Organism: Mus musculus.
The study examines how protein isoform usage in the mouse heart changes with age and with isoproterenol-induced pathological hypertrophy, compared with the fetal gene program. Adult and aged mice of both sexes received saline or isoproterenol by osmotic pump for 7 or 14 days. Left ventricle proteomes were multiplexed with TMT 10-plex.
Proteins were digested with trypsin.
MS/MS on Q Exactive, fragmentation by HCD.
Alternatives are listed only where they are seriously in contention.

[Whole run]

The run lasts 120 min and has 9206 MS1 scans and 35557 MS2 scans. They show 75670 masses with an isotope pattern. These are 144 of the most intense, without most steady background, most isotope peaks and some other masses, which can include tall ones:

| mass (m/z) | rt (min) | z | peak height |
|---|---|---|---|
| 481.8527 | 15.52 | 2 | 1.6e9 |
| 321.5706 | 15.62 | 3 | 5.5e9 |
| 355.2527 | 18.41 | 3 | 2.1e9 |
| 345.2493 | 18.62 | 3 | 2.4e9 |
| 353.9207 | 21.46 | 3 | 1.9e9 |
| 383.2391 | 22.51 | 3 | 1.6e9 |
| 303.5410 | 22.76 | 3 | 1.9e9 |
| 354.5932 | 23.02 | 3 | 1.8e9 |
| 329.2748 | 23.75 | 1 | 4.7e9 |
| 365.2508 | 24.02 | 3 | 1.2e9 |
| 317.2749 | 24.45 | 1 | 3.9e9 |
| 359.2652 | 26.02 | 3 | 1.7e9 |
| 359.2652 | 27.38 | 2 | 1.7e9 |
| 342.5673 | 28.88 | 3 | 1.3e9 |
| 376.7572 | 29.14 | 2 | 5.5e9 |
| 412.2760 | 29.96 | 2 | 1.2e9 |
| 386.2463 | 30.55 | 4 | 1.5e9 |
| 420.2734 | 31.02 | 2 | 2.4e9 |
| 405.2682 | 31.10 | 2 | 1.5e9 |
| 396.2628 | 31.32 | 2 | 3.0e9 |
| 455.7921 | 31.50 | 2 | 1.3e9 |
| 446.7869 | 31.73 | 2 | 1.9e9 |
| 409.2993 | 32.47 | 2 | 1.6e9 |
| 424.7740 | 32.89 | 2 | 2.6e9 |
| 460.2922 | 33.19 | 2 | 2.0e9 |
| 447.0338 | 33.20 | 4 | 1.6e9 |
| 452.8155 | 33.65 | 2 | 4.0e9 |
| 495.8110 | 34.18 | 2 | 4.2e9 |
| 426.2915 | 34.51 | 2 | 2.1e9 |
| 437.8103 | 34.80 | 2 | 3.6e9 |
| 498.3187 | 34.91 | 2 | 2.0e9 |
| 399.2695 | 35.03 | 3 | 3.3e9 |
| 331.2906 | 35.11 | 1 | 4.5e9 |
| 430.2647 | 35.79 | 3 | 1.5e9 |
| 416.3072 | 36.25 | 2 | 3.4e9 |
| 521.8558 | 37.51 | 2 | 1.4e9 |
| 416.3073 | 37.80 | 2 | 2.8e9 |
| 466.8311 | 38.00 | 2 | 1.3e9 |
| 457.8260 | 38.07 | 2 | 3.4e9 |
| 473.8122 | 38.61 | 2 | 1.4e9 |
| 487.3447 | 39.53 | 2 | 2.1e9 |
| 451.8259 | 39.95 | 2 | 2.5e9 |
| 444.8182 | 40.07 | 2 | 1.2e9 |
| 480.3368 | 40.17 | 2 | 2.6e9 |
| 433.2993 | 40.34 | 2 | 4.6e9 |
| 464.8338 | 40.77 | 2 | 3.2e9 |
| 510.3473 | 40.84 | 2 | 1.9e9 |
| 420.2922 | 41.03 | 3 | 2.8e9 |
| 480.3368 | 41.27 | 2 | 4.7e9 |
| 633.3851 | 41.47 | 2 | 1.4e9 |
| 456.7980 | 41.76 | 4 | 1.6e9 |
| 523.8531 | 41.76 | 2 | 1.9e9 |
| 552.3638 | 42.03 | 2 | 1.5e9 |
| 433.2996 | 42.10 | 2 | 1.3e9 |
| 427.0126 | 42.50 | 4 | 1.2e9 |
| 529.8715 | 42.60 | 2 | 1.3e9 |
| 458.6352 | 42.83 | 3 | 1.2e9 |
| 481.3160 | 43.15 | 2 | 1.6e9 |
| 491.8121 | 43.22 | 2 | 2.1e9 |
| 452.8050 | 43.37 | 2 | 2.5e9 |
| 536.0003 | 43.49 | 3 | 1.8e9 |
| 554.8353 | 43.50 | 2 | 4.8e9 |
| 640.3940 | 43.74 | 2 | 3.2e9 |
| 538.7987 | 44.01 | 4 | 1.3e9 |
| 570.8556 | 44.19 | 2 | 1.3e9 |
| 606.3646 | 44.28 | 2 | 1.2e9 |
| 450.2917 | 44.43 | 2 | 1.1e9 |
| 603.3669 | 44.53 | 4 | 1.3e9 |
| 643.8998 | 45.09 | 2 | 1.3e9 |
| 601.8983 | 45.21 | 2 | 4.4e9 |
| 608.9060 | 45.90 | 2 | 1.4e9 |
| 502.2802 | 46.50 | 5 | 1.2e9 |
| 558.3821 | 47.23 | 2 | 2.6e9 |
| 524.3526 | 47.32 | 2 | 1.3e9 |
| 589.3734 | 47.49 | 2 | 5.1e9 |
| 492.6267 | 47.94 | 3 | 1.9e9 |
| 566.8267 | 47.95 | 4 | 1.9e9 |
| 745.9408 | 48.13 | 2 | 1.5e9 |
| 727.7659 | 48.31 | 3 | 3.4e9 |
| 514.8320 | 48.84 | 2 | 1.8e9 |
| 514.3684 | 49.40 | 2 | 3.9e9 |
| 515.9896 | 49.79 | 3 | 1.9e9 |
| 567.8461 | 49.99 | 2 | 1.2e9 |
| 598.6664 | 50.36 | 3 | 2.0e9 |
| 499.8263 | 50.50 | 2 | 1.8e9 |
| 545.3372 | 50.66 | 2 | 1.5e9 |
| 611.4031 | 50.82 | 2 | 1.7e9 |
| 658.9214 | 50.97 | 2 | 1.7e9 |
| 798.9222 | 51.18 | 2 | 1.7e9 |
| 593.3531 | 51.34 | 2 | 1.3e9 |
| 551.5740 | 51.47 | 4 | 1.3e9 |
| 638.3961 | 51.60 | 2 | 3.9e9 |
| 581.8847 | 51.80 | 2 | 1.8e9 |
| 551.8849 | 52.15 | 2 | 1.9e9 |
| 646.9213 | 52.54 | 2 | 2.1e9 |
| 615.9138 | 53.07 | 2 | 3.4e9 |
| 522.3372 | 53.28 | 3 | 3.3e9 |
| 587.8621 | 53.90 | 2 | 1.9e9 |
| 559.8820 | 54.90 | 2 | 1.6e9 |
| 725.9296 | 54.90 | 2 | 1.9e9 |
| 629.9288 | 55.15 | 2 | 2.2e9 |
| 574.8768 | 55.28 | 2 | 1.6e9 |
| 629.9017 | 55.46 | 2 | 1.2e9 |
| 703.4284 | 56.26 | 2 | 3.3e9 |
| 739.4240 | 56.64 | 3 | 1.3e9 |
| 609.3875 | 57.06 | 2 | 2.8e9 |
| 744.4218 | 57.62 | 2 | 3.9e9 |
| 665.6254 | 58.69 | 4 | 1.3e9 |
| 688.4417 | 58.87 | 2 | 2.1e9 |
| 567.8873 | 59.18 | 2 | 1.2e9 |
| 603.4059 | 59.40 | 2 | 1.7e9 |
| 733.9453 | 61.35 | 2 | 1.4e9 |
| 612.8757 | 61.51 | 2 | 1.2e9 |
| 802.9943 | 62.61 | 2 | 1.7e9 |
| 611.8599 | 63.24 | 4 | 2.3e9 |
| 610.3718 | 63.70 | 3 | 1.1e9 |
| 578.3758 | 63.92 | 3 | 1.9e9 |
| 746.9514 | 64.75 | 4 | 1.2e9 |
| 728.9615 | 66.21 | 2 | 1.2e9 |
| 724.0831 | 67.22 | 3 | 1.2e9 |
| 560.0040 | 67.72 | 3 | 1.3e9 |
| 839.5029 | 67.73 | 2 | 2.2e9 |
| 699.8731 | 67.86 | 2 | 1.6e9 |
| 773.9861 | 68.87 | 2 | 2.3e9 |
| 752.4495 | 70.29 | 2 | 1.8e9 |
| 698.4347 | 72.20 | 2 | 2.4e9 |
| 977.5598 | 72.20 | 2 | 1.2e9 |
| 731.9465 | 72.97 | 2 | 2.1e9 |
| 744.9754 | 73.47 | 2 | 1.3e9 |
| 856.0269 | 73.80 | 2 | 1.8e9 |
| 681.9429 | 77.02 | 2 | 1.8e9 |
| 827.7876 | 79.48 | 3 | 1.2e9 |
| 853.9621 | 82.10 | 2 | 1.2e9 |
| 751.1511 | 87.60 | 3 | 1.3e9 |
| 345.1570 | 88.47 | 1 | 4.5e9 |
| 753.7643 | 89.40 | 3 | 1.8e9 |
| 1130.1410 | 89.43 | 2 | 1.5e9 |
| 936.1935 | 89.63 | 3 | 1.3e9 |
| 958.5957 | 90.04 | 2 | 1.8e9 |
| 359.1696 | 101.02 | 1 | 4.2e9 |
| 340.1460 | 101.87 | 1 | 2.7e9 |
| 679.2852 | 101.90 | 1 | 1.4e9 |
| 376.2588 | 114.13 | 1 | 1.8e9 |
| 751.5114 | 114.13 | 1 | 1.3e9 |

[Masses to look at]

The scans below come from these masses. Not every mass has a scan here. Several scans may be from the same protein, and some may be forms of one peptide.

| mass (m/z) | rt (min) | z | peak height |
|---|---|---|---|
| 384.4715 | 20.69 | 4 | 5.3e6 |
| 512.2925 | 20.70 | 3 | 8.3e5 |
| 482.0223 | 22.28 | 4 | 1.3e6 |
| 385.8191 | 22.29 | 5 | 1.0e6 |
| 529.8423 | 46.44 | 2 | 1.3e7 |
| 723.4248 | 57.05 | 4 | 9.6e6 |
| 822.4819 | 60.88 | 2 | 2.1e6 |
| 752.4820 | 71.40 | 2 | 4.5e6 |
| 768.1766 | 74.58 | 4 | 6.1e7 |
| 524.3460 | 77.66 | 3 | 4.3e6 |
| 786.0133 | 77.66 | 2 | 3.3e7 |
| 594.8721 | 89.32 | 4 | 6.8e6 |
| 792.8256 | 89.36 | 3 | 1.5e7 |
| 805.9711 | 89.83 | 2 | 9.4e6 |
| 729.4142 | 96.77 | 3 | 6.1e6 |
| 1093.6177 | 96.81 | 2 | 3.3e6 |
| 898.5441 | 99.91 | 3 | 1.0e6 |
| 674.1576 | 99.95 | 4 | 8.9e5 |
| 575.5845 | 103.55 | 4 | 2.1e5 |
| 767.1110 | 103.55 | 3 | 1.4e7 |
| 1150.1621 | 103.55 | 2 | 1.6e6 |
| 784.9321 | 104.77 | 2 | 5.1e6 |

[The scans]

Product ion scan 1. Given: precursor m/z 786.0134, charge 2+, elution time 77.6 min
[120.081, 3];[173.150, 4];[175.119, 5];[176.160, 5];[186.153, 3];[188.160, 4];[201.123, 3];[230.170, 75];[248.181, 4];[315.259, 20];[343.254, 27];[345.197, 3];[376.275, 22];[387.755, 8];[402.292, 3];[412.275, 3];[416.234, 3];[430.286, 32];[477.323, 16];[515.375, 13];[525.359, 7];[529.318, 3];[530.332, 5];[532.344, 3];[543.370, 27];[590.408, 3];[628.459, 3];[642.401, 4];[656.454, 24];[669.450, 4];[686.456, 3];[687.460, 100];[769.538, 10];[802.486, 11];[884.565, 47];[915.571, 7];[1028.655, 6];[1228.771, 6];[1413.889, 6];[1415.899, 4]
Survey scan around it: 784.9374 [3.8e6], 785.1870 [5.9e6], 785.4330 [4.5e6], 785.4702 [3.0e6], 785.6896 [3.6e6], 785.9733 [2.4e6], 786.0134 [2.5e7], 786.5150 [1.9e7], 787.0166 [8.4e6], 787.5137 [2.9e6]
Putative peptide: [TMT6plex]-ISIILDPLTK[TMT6plex] (prob. 99%)
Matched peaks:
[120.081, 3] (unassigned);[173.150, 4] (unassigned);[175.119, 5] (unassigned);[176.160, 5] (unassigned);[186.153, 3] (unassigned);[188.160, 4] (unassigned);[201.123, 3] (int(SI));[230.170, 75] (whole tag);[248.181, 4] (unassigned);[315.259, 20] (a1);[343.254, 27] (b1);[345.197, 3] (unassigned);[376.275, 22] (y1);[387.755, 8] (unassigned);[402.292, 3] (a2);[412.275, 3] (b2-H2O);[416.234, 3] (unassigned);[430.286, 32] (b2);[477.323, 16] (y2);[515.375, 13] (a3);[525.359, 7] (b3-H2O);[529.318, 3] (unassigned);[530.332, 5] (unassigned);[532.344, 3] (unassigned);[543.370, 27] (b3);[590.408, 3] (y3);[628.459, 3] (a4);[642.401, 4] (unassigned);[656.454, 24] (b4);[669.450, 4] (y4-H2O);[686.456, 3] (unassigned);[687.460, 100] (y4);[769.538, 10] (b5);[802.486, 11] (y5);[884.565, 47] (b6);[915.571, 7] (y6);[1028.655, 6] (y7);[1228.771, 6] (y9);[1413.889, 6] (unassigned);[1415.899, 4] (unassigned)

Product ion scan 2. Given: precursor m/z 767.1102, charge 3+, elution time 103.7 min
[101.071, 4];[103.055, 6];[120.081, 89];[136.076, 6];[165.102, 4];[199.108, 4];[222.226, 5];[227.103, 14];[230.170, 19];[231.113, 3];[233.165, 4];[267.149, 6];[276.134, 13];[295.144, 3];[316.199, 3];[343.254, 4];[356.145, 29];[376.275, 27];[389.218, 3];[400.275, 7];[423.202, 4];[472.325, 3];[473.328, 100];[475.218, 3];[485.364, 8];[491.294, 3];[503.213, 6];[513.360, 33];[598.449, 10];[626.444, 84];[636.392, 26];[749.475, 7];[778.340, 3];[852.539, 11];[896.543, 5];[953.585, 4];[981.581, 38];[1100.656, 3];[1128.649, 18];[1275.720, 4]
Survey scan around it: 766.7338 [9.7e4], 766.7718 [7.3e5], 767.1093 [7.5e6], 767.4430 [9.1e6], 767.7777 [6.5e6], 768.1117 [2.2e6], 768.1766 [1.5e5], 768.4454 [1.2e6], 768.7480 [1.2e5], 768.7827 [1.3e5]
Putative peptide: [TMT6plex]-LGLIPEEFFQFLYPK[TMT6plex] (prob. 99%)
Matched peaks:
[101.071, 4] (immonium Q);[103.055, 6] (unassigned);[120.081, 89] (immonium F);[136.076, 6] (immonium Y);[165.102, 4] (unassigned);[199.108, 4] (int(PE-CO));[222.226, 5] (unassigned);[227.103, 14] (int(PE));[230.170, 19] (whole tag);[231.113, 3] (unassigned);[233.165, 4] (unassigned);[267.149, 6] (int(FF-CO));[276.134, 13] (int(FQ));[295.144, 3] (int(FF));[316.199, 3] (unassigned);[343.254, 4] (b1);[356.145, 29] (int(PEE));[376.275, 27] (y1);[389.218, 3] (int(QFL));[400.275, 7] (b2);[423.202, 4] (int(FFQ));[472.325, 3] (unassigned);[473.328, 100] (y2);[475.218, 3] (unassigned);[485.364, 8] (a3);[491.294, 3] (unassigned);[503.213, 6] (int(PEEF));[513.360, 33] (b3);[598.449, 10] (a4);[626.444, 84] (b4);[636.392, 26] (y3);[749.475, 7] (y4);[778.340, 3] (int(PEEFFQ));[852.539, 11] (b6);[896.543, 5] (y5);[953.585, 4] (a7);[981.581, 38] (b7);[1100.656, 3] (a8);[1128.649, 18] (b8);[1275.720, 4] (b9)

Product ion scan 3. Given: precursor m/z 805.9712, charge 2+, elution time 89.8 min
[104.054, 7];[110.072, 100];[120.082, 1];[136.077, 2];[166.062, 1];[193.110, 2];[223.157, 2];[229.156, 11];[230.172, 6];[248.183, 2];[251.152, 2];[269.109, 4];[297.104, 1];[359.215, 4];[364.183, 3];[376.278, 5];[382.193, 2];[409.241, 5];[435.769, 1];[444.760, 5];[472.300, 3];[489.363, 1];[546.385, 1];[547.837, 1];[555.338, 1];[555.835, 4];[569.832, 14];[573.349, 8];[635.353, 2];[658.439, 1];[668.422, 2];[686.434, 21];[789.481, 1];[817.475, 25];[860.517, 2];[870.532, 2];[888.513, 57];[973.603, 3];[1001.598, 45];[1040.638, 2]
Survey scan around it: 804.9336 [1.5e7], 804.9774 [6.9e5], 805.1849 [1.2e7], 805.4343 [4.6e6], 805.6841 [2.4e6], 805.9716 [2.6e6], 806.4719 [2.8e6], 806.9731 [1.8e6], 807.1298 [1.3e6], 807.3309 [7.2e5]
Putative peptide: [TMT6plex]-ELTLMALHMIPL (prob. 90%)
Matched peaks:
[104.054, 7] (immonium M);[110.072, 100] (immonium H);[120.082, 1] (unassigned);[136.077, 2] (unassigned);[166.062, 1] (unassigned);[193.110, 2] (unassigned);[223.157, 2] (int(LH-CO));[229.156, 11] (y2);[230.172, 6] (whole tag);[248.183, 2] (unassigned);[251.152, 2] (int(LH));[269.109, 4] (int(HM));[297.104, 1] (unassigned);[359.215, 4] (b1);[364.183, 3] (unassigned);[376.278, 5] (unassigned);[382.193, 2] (int(LHM));[409.241, 5] (unassigned);[435.769, 1] (unassigned);[444.760, 5] (unassigned);[472.300, 3] (b2);[489.363, 1] (unassigned);[546.385, 1] (unassigned);[547.837, 1] (unassigned);[555.338, 1] (b3-H2O);[555.835, 4] (unassigned);[569.832, 14] (b8++);[573.349, 8] (b3);[635.353, 2] (b9++);[658.439, 1] (a4);[668.422, 2] (b4-H2O);[686.434, 21] (b4);[789.481, 1] (a5);[817.475, 25] (b5);[860.517, 2] (a6);[870.532, 2] (unassigned);[888.513, 57] (b6);[973.603, 3] (a7);[1001.598, 45] (b7);[1040.638, 2] (unassigned)

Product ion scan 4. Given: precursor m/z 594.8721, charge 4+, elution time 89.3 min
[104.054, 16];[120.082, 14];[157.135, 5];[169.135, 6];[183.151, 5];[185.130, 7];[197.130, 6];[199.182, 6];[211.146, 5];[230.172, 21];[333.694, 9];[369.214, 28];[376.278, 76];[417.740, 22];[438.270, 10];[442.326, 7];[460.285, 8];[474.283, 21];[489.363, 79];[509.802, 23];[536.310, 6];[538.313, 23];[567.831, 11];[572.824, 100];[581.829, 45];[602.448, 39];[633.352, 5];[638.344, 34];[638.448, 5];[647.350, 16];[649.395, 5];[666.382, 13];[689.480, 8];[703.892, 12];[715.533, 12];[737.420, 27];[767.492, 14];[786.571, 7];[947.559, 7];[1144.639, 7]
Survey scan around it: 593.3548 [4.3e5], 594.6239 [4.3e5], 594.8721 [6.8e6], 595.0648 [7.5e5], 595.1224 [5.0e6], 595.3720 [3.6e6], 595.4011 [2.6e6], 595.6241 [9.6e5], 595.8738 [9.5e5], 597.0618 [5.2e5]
Putative peptide: [TMT6plex]-AHVEAPIAGSMILAAILLK[TMT6plex] (prob. 90%)
Matched peaks:
[104.054, 16] (immonium M);[120.082, 14] (unassigned);[157.135, 5] (int(IA-CO));[169.135, 6] (unassigned);[183.151, 5] (int(PI-CO));[185.130, 7] (int(IA));[197.130, 6] (unassigned);[199.182, 6] (unassigned);[211.146, 5] (int(PI));[230.172, 21] (whole tag);[333.694, 9] (b4++);[369.214, 28] (b5++);[376.278, 76] (y1);[417.740, 22] (b6++);[438.270, 10] (b2);[442.326, 7] (unassigned);[460.285, 8] (unassigned);[474.283, 21] (b7++);[489.363, 79] (y2);[509.802, 23] (b8++);[536.310, 6] (unassigned);[538.313, 23] (b9++);[567.831, 11] (unassigned);[572.824, 100] (b10-H2O++);[581.829, 45] (b10++);[602.448, 39] (y3);[633.352, 5] (unassigned);[638.344, 34] (b11-H2O++);[638.448, 5] (unassigned);[647.350, 16] (b11++);[649.395, 5] (unassigned);[666.382, 13] (b4);[689.480, 8] (unassigned);[703.892, 12] (b12++);[715.533, 12] (y4);[737.420, 27] (b5);[767.492, 14] (unassigned);[786.571, 7] (y5);[947.559, 7] (b7);[1144.639, 7] (b10-H2O)

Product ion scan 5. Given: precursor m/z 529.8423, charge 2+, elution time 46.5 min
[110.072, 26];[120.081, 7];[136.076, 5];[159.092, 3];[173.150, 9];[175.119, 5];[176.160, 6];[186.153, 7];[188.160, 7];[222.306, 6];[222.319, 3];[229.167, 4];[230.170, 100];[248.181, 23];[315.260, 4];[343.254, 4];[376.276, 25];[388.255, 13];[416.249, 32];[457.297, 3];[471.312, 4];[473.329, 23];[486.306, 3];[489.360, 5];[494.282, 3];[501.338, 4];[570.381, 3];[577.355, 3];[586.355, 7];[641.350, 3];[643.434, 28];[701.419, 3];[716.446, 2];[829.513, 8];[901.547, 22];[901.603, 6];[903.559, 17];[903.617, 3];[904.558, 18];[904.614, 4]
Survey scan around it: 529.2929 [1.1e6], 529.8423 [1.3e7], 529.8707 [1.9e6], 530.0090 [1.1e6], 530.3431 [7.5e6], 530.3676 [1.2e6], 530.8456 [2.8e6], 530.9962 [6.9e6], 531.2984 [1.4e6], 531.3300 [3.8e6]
Putative peptide: no reliable match

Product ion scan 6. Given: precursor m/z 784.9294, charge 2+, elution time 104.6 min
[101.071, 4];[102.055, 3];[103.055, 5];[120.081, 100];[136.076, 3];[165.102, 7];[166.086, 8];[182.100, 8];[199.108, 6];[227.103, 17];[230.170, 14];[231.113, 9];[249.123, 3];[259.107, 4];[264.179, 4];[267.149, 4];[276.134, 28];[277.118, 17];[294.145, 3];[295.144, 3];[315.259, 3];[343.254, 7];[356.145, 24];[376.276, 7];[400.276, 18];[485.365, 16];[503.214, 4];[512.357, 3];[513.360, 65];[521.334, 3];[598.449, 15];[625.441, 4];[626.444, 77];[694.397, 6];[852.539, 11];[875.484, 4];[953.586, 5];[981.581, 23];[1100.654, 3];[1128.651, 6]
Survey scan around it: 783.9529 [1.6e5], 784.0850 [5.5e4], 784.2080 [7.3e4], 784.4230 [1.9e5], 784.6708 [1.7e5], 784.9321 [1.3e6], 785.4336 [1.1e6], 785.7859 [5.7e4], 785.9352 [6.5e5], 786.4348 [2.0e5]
Against scan 2, the neutral mass is about 730.46 Da lighter. Shared peaks include scan 2's b1, b2, b3, b4, b6, b7 and b8.
Putative peptide: [TMT6plex]-LGLIPEEFFQF (prob. 99%)
Matched peaks:
[101.071, 4] (immonium Q);[102.055, 3] (immonium E);[103.055, 5] (unassigned);[120.081, 100] (immonium F);[136.076, 3] (unassigned);[165.102, 7] (unassigned);[166.086, 8] (y1);[182.100, 8] (unassigned);[199.108, 6] (int(PE-CO));[227.103, 17] (int(PE));[230.170, 14] (whole tag);[231.113, 9] (unassigned);[249.123, 3] (unassigned);[259.107, 4] (unassigned);[264.179, 4] (unassigned);[267.149, 4] (int(FF-CO));[276.134, 28] (y2-H2O);[277.118, 17] (y2-NH3);[294.145, 3] (y2);[295.144, 3] (int(FF));[315.259, 3] (a1);[343.254, 7] (b1);[356.145, 24] (int(PEE));[376.276, 7] (unassigned);[400.276, 18] (b2);[485.365, 16] (a3);[503.214, 4] (int(PEEF));[512.357, 3] (unassigned);[513.360, 65] (b3);[521.334, 3] (unassigned);[598.449, 15] (a4);[625.441, 4] (unassigned);[626.444, 77] (b4);[694.397, 6] (unassigned);[852.539, 11] (b6);[875.484, 4] (unassigned);[953.586, 5] (a7);[981.581, 23] (b7);[1100.654, 3] (a8);[1128.651, 6] (b8)

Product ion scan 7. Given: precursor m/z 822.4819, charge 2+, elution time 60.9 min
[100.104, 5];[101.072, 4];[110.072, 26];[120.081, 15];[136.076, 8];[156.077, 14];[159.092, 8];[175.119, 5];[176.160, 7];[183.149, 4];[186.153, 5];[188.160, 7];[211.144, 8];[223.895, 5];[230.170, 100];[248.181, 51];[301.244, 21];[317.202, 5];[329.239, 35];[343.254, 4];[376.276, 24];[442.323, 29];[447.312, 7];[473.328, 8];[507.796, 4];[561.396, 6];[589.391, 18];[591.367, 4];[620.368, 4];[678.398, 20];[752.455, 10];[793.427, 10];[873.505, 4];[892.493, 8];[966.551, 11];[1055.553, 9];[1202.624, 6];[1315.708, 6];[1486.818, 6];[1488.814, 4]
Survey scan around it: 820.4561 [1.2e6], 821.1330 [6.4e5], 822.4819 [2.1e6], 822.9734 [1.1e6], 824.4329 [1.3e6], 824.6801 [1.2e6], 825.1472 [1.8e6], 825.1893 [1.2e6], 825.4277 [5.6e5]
Putative peptide: [TMT6plex]-VLFYVDSGSAK[TMT6plex] (prob. 90%)
Matched peaks:
[100.104, 5] (unassigned);[101.072, 4] (unassigned);[110.072, 26] (unassigned);[120.081, 15] (immonium F);[136.076, 8] (immonium Y);[156.077, 14] (unassigned);[159.092, 8] (unassigned);[175.119, 5] (unassigned);[176.160, 7] (unassigned);[183.149, 4] (unassigned);[186.153, 5] (unassigned);[188.160, 7] (unassigned);[211.144, 8] (unassigned);[223.895, 5] (unassigned);[230.170, 100] (whole tag);[248.181, 51] (unassigned);[301.244, 21] (a1);[317.202, 5] (unassigned);[329.239, 35] (b1);[343.254, 4] (unassigned);[376.276, 24] (y1);[442.323, 29] (b2);[447.312, 7] (y2);[473.328, 8] (unassigned);[507.796, 4] (unassigned);[561.396, 6] (a3);[589.391, 18] (b3);[591.367, 4] (y4);[620.368, 4] (unassigned);[678.398, 20] (y5);[752.455, 10] (b4);[793.427, 10] (y6);[873.505, 4] (unassigned);[892.493, 8] (y7);[966.551, 11] (b6);[1055.553, 9] (y8);[1202.624, 6] (y9);[1315.708, 6] (y10);[1486.818, 6] (unassigned);[1488.814, 4] (unassigned)

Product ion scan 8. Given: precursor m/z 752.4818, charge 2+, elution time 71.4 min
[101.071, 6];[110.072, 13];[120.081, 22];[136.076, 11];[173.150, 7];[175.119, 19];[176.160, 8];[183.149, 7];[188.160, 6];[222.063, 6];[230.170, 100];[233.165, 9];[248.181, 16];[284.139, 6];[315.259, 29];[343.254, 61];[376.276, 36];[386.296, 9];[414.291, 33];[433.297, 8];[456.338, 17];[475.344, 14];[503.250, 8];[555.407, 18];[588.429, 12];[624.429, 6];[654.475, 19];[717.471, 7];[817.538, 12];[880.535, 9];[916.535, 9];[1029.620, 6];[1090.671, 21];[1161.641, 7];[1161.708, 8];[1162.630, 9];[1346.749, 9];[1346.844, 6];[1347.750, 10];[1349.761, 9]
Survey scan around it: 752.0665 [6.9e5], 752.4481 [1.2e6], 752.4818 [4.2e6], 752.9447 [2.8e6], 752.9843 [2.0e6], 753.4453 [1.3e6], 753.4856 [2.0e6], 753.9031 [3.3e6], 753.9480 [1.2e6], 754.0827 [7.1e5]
Putative peptide: [TMT6plex]-LAPLYELVK[TMT6plex] (prob. 99%)
Matched peaks:
[101.071, 6] (unassigned);[110.072, 13] (unassigned);[120.081, 22] (unassigned);[136.076, 11] (immonium Y);[173.150, 7] (unassigned);[175.119, 19] (unassigned);[176.160, 8] (unassigned);[183.149, 7] (unassigned);[188.160, 6] (unassigned);[222.063, 6] (unassigned);[230.170, 100] (whole tag);[233.165, 9] (unassigned);[248.181, 16] (unassigned);[284.139, 6] (unassigned);[315.259, 29] (a1);[343.254, 61] (b1);[376.276, 36] (y1);[386.296, 9] (a2);[414.291, 33] (b2);[433.297, 8] (unassigned);[456.338, 17] (unassigned);[475.344, 14] (y2);[503.250, 8] (int(PLYE));[555.407, 18] (unassigned);[588.429, 12] (y3);[624.429, 6] (b4);[654.475, 19] (unassigned);[717.471, 7] (y4);[817.538, 12] (unassigned);[880.535, 9] (y5);[916.535, 9] (b6);[1029.620, 6] (b7);[1090.671, 21] (y7);[1161.641, 7] (unassigned);[1161.708, 8] (y8);[1162.630, 9] (unassigned);[1346.749, 9] (unassigned);[1346.844, 6] (unassigned);[1347.750, 10] (unassigned);[1349.761, 9] (unassigned)

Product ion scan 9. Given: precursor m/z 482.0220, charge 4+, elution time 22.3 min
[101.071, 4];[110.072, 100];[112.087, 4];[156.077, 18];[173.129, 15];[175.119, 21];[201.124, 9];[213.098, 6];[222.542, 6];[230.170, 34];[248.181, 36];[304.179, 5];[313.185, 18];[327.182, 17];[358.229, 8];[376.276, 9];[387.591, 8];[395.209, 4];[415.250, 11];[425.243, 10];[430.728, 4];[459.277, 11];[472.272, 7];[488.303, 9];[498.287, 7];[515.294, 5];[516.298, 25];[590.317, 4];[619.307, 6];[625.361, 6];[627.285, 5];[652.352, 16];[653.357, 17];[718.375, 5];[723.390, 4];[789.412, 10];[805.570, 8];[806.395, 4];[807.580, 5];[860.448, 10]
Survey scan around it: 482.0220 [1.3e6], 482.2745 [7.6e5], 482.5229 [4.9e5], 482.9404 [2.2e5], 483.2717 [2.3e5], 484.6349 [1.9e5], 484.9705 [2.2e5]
Putative peptide: [TMT6plex]-QGTHITVVAHSRPVGH (prob. 99%)
Matched peaks:
[101.071, 4] (immonium Q);[110.072, 100] (immonium H);[112.087, 4] (immonium R-NH3);[156.077, 18] (y1);[173.129, 15] (int(TV-CO));[175.119, 21] (unassigned);[201.124, 9] (int(TV));[213.098, 6] (y2);[222.542, 6] (unassigned);[230.170, 34] (whole tag);[248.181, 36] (unassigned);[304.179, 5] (unassigned);[313.185, 18] (unassigned);[327.182, 17] (b4++);[358.229, 8] (b1);[376.276, 9] (unassigned);[387.591, 8] (unassigned);[395.209, 4] (y7++);[415.250, 11] (b2);[425.243, 10] (b10+++);[430.728, 4] (y8++);[459.277, 11] (unassigned);[472.272, 7] (unassigned);[488.303, 9] (a3);[498.287, 7] (b3-H2O);[515.294, 5] (unassigned);[516.298, 25] (b3);[590.317, 4] (unassigned);[619.307, 6] (unassigned);[625.361, 6] (a4);[627.285, 5] (unassigned);[652.352, 16] (y6);[653.357, 17] (b4);[718.375, 5] (unassigned);[723.390, 4] (unassigned);[789.412, 10] (y7);[805.570, 8] (unassigned);[806.395, 4] (unassigned);[807.580, 5] (unassigned);[860.448, 10] (y8)

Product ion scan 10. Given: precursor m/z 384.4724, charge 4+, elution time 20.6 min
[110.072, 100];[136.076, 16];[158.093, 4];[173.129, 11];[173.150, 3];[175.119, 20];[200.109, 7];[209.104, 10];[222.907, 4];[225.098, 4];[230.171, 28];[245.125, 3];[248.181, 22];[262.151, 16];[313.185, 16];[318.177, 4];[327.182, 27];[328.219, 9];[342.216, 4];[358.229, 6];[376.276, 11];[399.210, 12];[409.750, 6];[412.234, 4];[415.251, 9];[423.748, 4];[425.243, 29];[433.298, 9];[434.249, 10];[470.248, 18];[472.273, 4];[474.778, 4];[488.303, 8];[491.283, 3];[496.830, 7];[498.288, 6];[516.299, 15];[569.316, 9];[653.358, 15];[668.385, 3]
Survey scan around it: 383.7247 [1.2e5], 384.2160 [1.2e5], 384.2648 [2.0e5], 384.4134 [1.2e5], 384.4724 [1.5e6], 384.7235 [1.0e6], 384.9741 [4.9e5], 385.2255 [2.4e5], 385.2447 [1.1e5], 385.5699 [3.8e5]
Relative to scan 9, this peptide measures about 390.20 Da lighter. Recurring here: scan 9's b1, b2, b3, b4, b4++ and b10+++. Moved by the same mass, divided by the ion's charge: that scan's y6 to 262.15 (y2 here), y7 to 399.21 (y3 here), y7++ to 200.11 (y3++ here), y8 to 470.25 (y4 here).
Putative peptide: [TMT6plex]-QGTHITVVAHSR (prob. 99%)
Matched peaks:
[110.072, 100] (immonium H);[136.076, 16] (unassigned);[158.093, 4] (y1-NH3);[173.129, 11] (unassigned);[173.150, 3] (unassigned);[175.119, 20] (y1);[200.109, 7] (y3++);[209.104, 10] (int(AH));[222.907, 4] (unassigned);[225.098, 4] (int(HS));[230.171, 28] (whole tag);[245.125, 3] (y2-NH3);[248.181, 22] (unassigned);[262.151, 16] (y2);[313.185, 16] (unassigned);[318.177, 4] (b4-H2O++);[327.182, 27] (b4++);[328.219, 9] (unassigned);[342.216, 4] (unassigned);[358.229, 6] (b1);[376.276, 11] (unassigned);[399.210, 12] (y3);[409.750, 6] (unassigned);[412.234, 4] (unassigned);[415.251, 9] (b2);[423.748, 4] (unassigned);[425.243, 29] (b10+++);[433.298, 9] (unassigned);[434.249, 10] (b6++);[470.248, 18] (y4);[472.273, 4] (unassigned);[474.778, 4] (b7-H2O++);[488.303, 8] (a3);[491.283, 3] (unassigned);[496.830, 7] (unassigned);[498.288, 6] (b3-H2O);[516.299, 15] (b3);[569.316, 9] (y5);[653.358, 15] (b4);[668.385, 3] (y6)

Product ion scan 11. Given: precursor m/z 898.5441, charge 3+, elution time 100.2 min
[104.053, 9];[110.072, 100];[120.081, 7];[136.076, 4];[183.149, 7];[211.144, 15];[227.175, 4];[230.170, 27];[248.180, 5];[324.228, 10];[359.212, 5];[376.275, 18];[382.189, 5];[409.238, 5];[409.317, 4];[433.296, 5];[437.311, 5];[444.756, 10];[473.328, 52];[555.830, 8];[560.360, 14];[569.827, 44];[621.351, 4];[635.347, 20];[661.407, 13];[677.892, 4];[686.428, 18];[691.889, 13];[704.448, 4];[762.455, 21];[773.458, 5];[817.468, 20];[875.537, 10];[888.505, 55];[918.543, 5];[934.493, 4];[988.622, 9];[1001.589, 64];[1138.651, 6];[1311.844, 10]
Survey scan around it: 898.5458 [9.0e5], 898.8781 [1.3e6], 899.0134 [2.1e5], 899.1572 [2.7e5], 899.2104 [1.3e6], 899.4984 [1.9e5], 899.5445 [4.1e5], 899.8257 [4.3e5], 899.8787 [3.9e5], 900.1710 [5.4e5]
Compared with scan 3, the neutral mass is about 1082.68 Da heavier. Recurring here: scan 3's b1, b4, b5, b6, b7, b8++ and b9++. Shifted by that mass: scan 3's y2 to 1311.84 (y10 here).
Putative peptide: [TMT6plex]-ELTLMALHMIPLILLTTSPK[TMT6plex] (prob. 99%)
Matched peaks:
[104.053, 9] (immonium M);[110.072, 100] (immonium H);[120.081, 7] (unassigned);[136.076, 4] (unassigned);[183.149, 7] (int(IP-CO));[211.144, 15] (int(IP));[227.175, 4] (int(LI));[230.170, 27] (whole tag);[248.180, 5] (unassigned);[324.228, 10] (int(IPL));[359.212, 5] (b1);[376.275, 18] (y1);[382.189, 5] (int(LHM));[409.238, 5] (unassigned);[409.317, 4] (unassigned);[433.296, 5] (unassigned);[437.311, 5] (int(IPLI));[444.756, 10] (unassigned);[473.328, 52] (y2);[555.830, 8] (unassigned);[560.360, 14] (y3);[569.827, 44] (b8++);[621.351, 4] (unassigned);[635.347, 20] (b9++);[661.407, 13] (y4);[677.892, 4] (unassigned);[686.428, 18] (b4);[691.889, 13] (b10++);[704.448, 4] (y11-NH3++);[762.455, 21] (y5);[773.458, 5] (unassigned);[817.468, 20] (b5);[875.537, 10] (y6);[888.505, 55] (b6);[918.543, 5] (unassigned);[934.493, 4] (unassigned);[988.622, 9] (y7);[1001.589, 64] (b7);[1138.651, 6] (b8);[1311.844, 10] (y10)

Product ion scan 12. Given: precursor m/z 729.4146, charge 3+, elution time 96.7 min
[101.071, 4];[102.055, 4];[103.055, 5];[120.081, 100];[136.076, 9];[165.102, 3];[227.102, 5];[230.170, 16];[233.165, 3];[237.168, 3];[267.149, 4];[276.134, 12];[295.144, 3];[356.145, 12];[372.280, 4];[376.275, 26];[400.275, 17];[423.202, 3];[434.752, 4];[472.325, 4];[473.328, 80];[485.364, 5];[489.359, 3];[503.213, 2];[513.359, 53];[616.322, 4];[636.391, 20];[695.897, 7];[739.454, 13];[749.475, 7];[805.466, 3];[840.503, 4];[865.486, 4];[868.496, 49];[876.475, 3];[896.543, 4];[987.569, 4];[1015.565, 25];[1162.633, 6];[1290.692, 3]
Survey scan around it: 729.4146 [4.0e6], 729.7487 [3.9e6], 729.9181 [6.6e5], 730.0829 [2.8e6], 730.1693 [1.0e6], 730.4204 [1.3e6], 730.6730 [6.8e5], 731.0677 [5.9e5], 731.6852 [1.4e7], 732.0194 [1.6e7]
Against scan 2, this peptide measures about 113.09 Da lighter. Recurring here: that scan's y1, y2, y3, y4 and y5. Shifted by that mass: scan 2's b3 to 400.28 (b2 here), b4 to 513.36 (b3 here), b6 to 739.45 (b5 here), b7 to 868.50 (b6 here), b8 to 1015.57 (b7 here).
Putative peptide: [TMT6plex]-GLIPEEFFQFLYPK[TMT6plex] (prob. 99%)
Matched peaks:
[101.071, 4] (immonium Q);[102.055, 4] (immonium E);[103.055, 5] (unassigned);[120.081, 100] (immonium F);[136.076, 9] (immonium Y);[165.102, 3] (unassigned);[227.102, 5] (int(PE));[230.170, 16] (whole tag);[233.165, 3] (unassigned);[237.168, 3] (y2++);[267.149, 4] (int(FF-CO));[276.134, 12] (int(FQ));[295.144, 3] (int(FF));[356.145, 12] (int(PEE));[372.280, 4] (a2);[376.275, 26] (y1);[400.275, 17] (b2);[423.202, 3] (int(FFQ));[434.752, 4] (unassigned);[472.325, 4] (unassigned);[473.328, 80] (y2);[485.364, 5] (a3);[489.359, 3] (unassigned);[503.213, 2] (int(PEEF));[513.359, 53] (b3);[616.322, 4] (unassigned);[636.391, 20] (y3);[695.897, 7] (unassigned);[739.454, 13] (b5);[749.475, 7] (y4);[805.466, 3] (unassigned);[840.503, 4] (a6);[865.486, 4] (unassigned);[868.496, 49] (b6);[876.475, 3] (unassigned);[896.543, 4] (y5);[987.569, 4] (a7);[1015.565, 25] (b7);[1162.633, 6] (b8);[1290.692, 3] (b9)

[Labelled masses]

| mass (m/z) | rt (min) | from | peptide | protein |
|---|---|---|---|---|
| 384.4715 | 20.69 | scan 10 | [TMT6plex]-QGTHITVVAHSR | Pdhb |
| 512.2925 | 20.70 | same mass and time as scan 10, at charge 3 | [TMT6plex]-QGTHITVVAHSR | Pdhb |
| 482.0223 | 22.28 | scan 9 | [TMT6plex]-QGTHITVVAHSRPVGH | Pdhb |
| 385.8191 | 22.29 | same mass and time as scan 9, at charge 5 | [TMT6plex]-QGTHITVVAHSRPVGH | Pdhb |
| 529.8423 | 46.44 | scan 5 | no label | - |
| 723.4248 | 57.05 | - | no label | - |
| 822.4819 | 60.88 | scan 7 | [TMT6plex]-VLFYVDSGSAK[TMT6plex] | C7 |
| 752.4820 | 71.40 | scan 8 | [TMT6plex]-LAPLYELVK[TMT6plex] | C7 |
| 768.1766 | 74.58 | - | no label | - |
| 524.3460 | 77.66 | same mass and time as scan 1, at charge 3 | [TMT6plex]-ISIILDPLTK[TMT6plex] | Mtnd4 |
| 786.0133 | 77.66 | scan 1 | [TMT6plex]-ISIILDPLTK[TMT6plex] | Mtnd4 |
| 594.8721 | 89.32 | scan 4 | [TMT6plex]-AHVEAPIAGSMILAAILLK[TMT6plex] | Mtnd4 |
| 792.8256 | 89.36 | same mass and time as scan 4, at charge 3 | [TMT6plex]-AHVEAPIAGSMILAAILLK[TMT6plex] | Mtnd4 |
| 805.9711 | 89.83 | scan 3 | [TMT6plex]-ELTLMALHMIPL | Mtnd4 |
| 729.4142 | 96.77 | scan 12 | [TMT6plex]-GLIPEEFFQFLYPK[TMT6plex] | Atp5pb |
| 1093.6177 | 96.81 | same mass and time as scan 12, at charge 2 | [TMT6plex]-GLIPEEFFQFLYPK[TMT6plex] | Atp5pb |
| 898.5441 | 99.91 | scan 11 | [TMT6plex]-ELTLMALHMIPLILLTTSPK[TMT6plex] | Mtnd4 |
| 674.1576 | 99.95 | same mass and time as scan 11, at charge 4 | [TMT6plex]-ELTLMALHMIPLILLTTSPK[TMT6plex] | Mtnd4 |
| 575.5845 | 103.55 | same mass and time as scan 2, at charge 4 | [TMT6plex]-LGLIPEEFFQFLYPK[TMT6plex] | Atp5pb |
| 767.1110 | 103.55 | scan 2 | [TMT6plex]-LGLIPEEFFQFLYPK[TMT6plex] | Atp5pb |
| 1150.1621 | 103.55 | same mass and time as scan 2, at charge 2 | [TMT6plex]-LGLIPEEFFQFLYPK[TMT6plex] | Atp5pb |
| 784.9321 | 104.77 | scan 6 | [TMT6plex]-LGLIPEEFFQF | Atp5pb |

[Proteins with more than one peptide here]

- Scans 1, 3, 4 and 11: 4 peptides of NADH-ubiquinone oxidoreductase chain 4 (Mtnd4, P03911). These scans cover residues 219-237, 246-255 and 433-452 of its 459 residues.
- Scans 2, 6 and 12: 3 peptides of ATP synthase peripheral stalk subunit b, mitochondrial (Atp5pb, Q9CQQ7). These scans cover residues 56-70 of its 256 residues.
- Scans 7 and 8: 2 peptides of Complement component C7 (C7, D3YXF5). These scans cover residues 314-324 and 421-429 of its 845 residues.
- Scans 9 and 10: 2 peptides of Pyruvate dehydrogenase E1 component subunit beta, mitochondrial (Pdhb, Q9D051). These scans cover residues 233-248 of its 359 residues.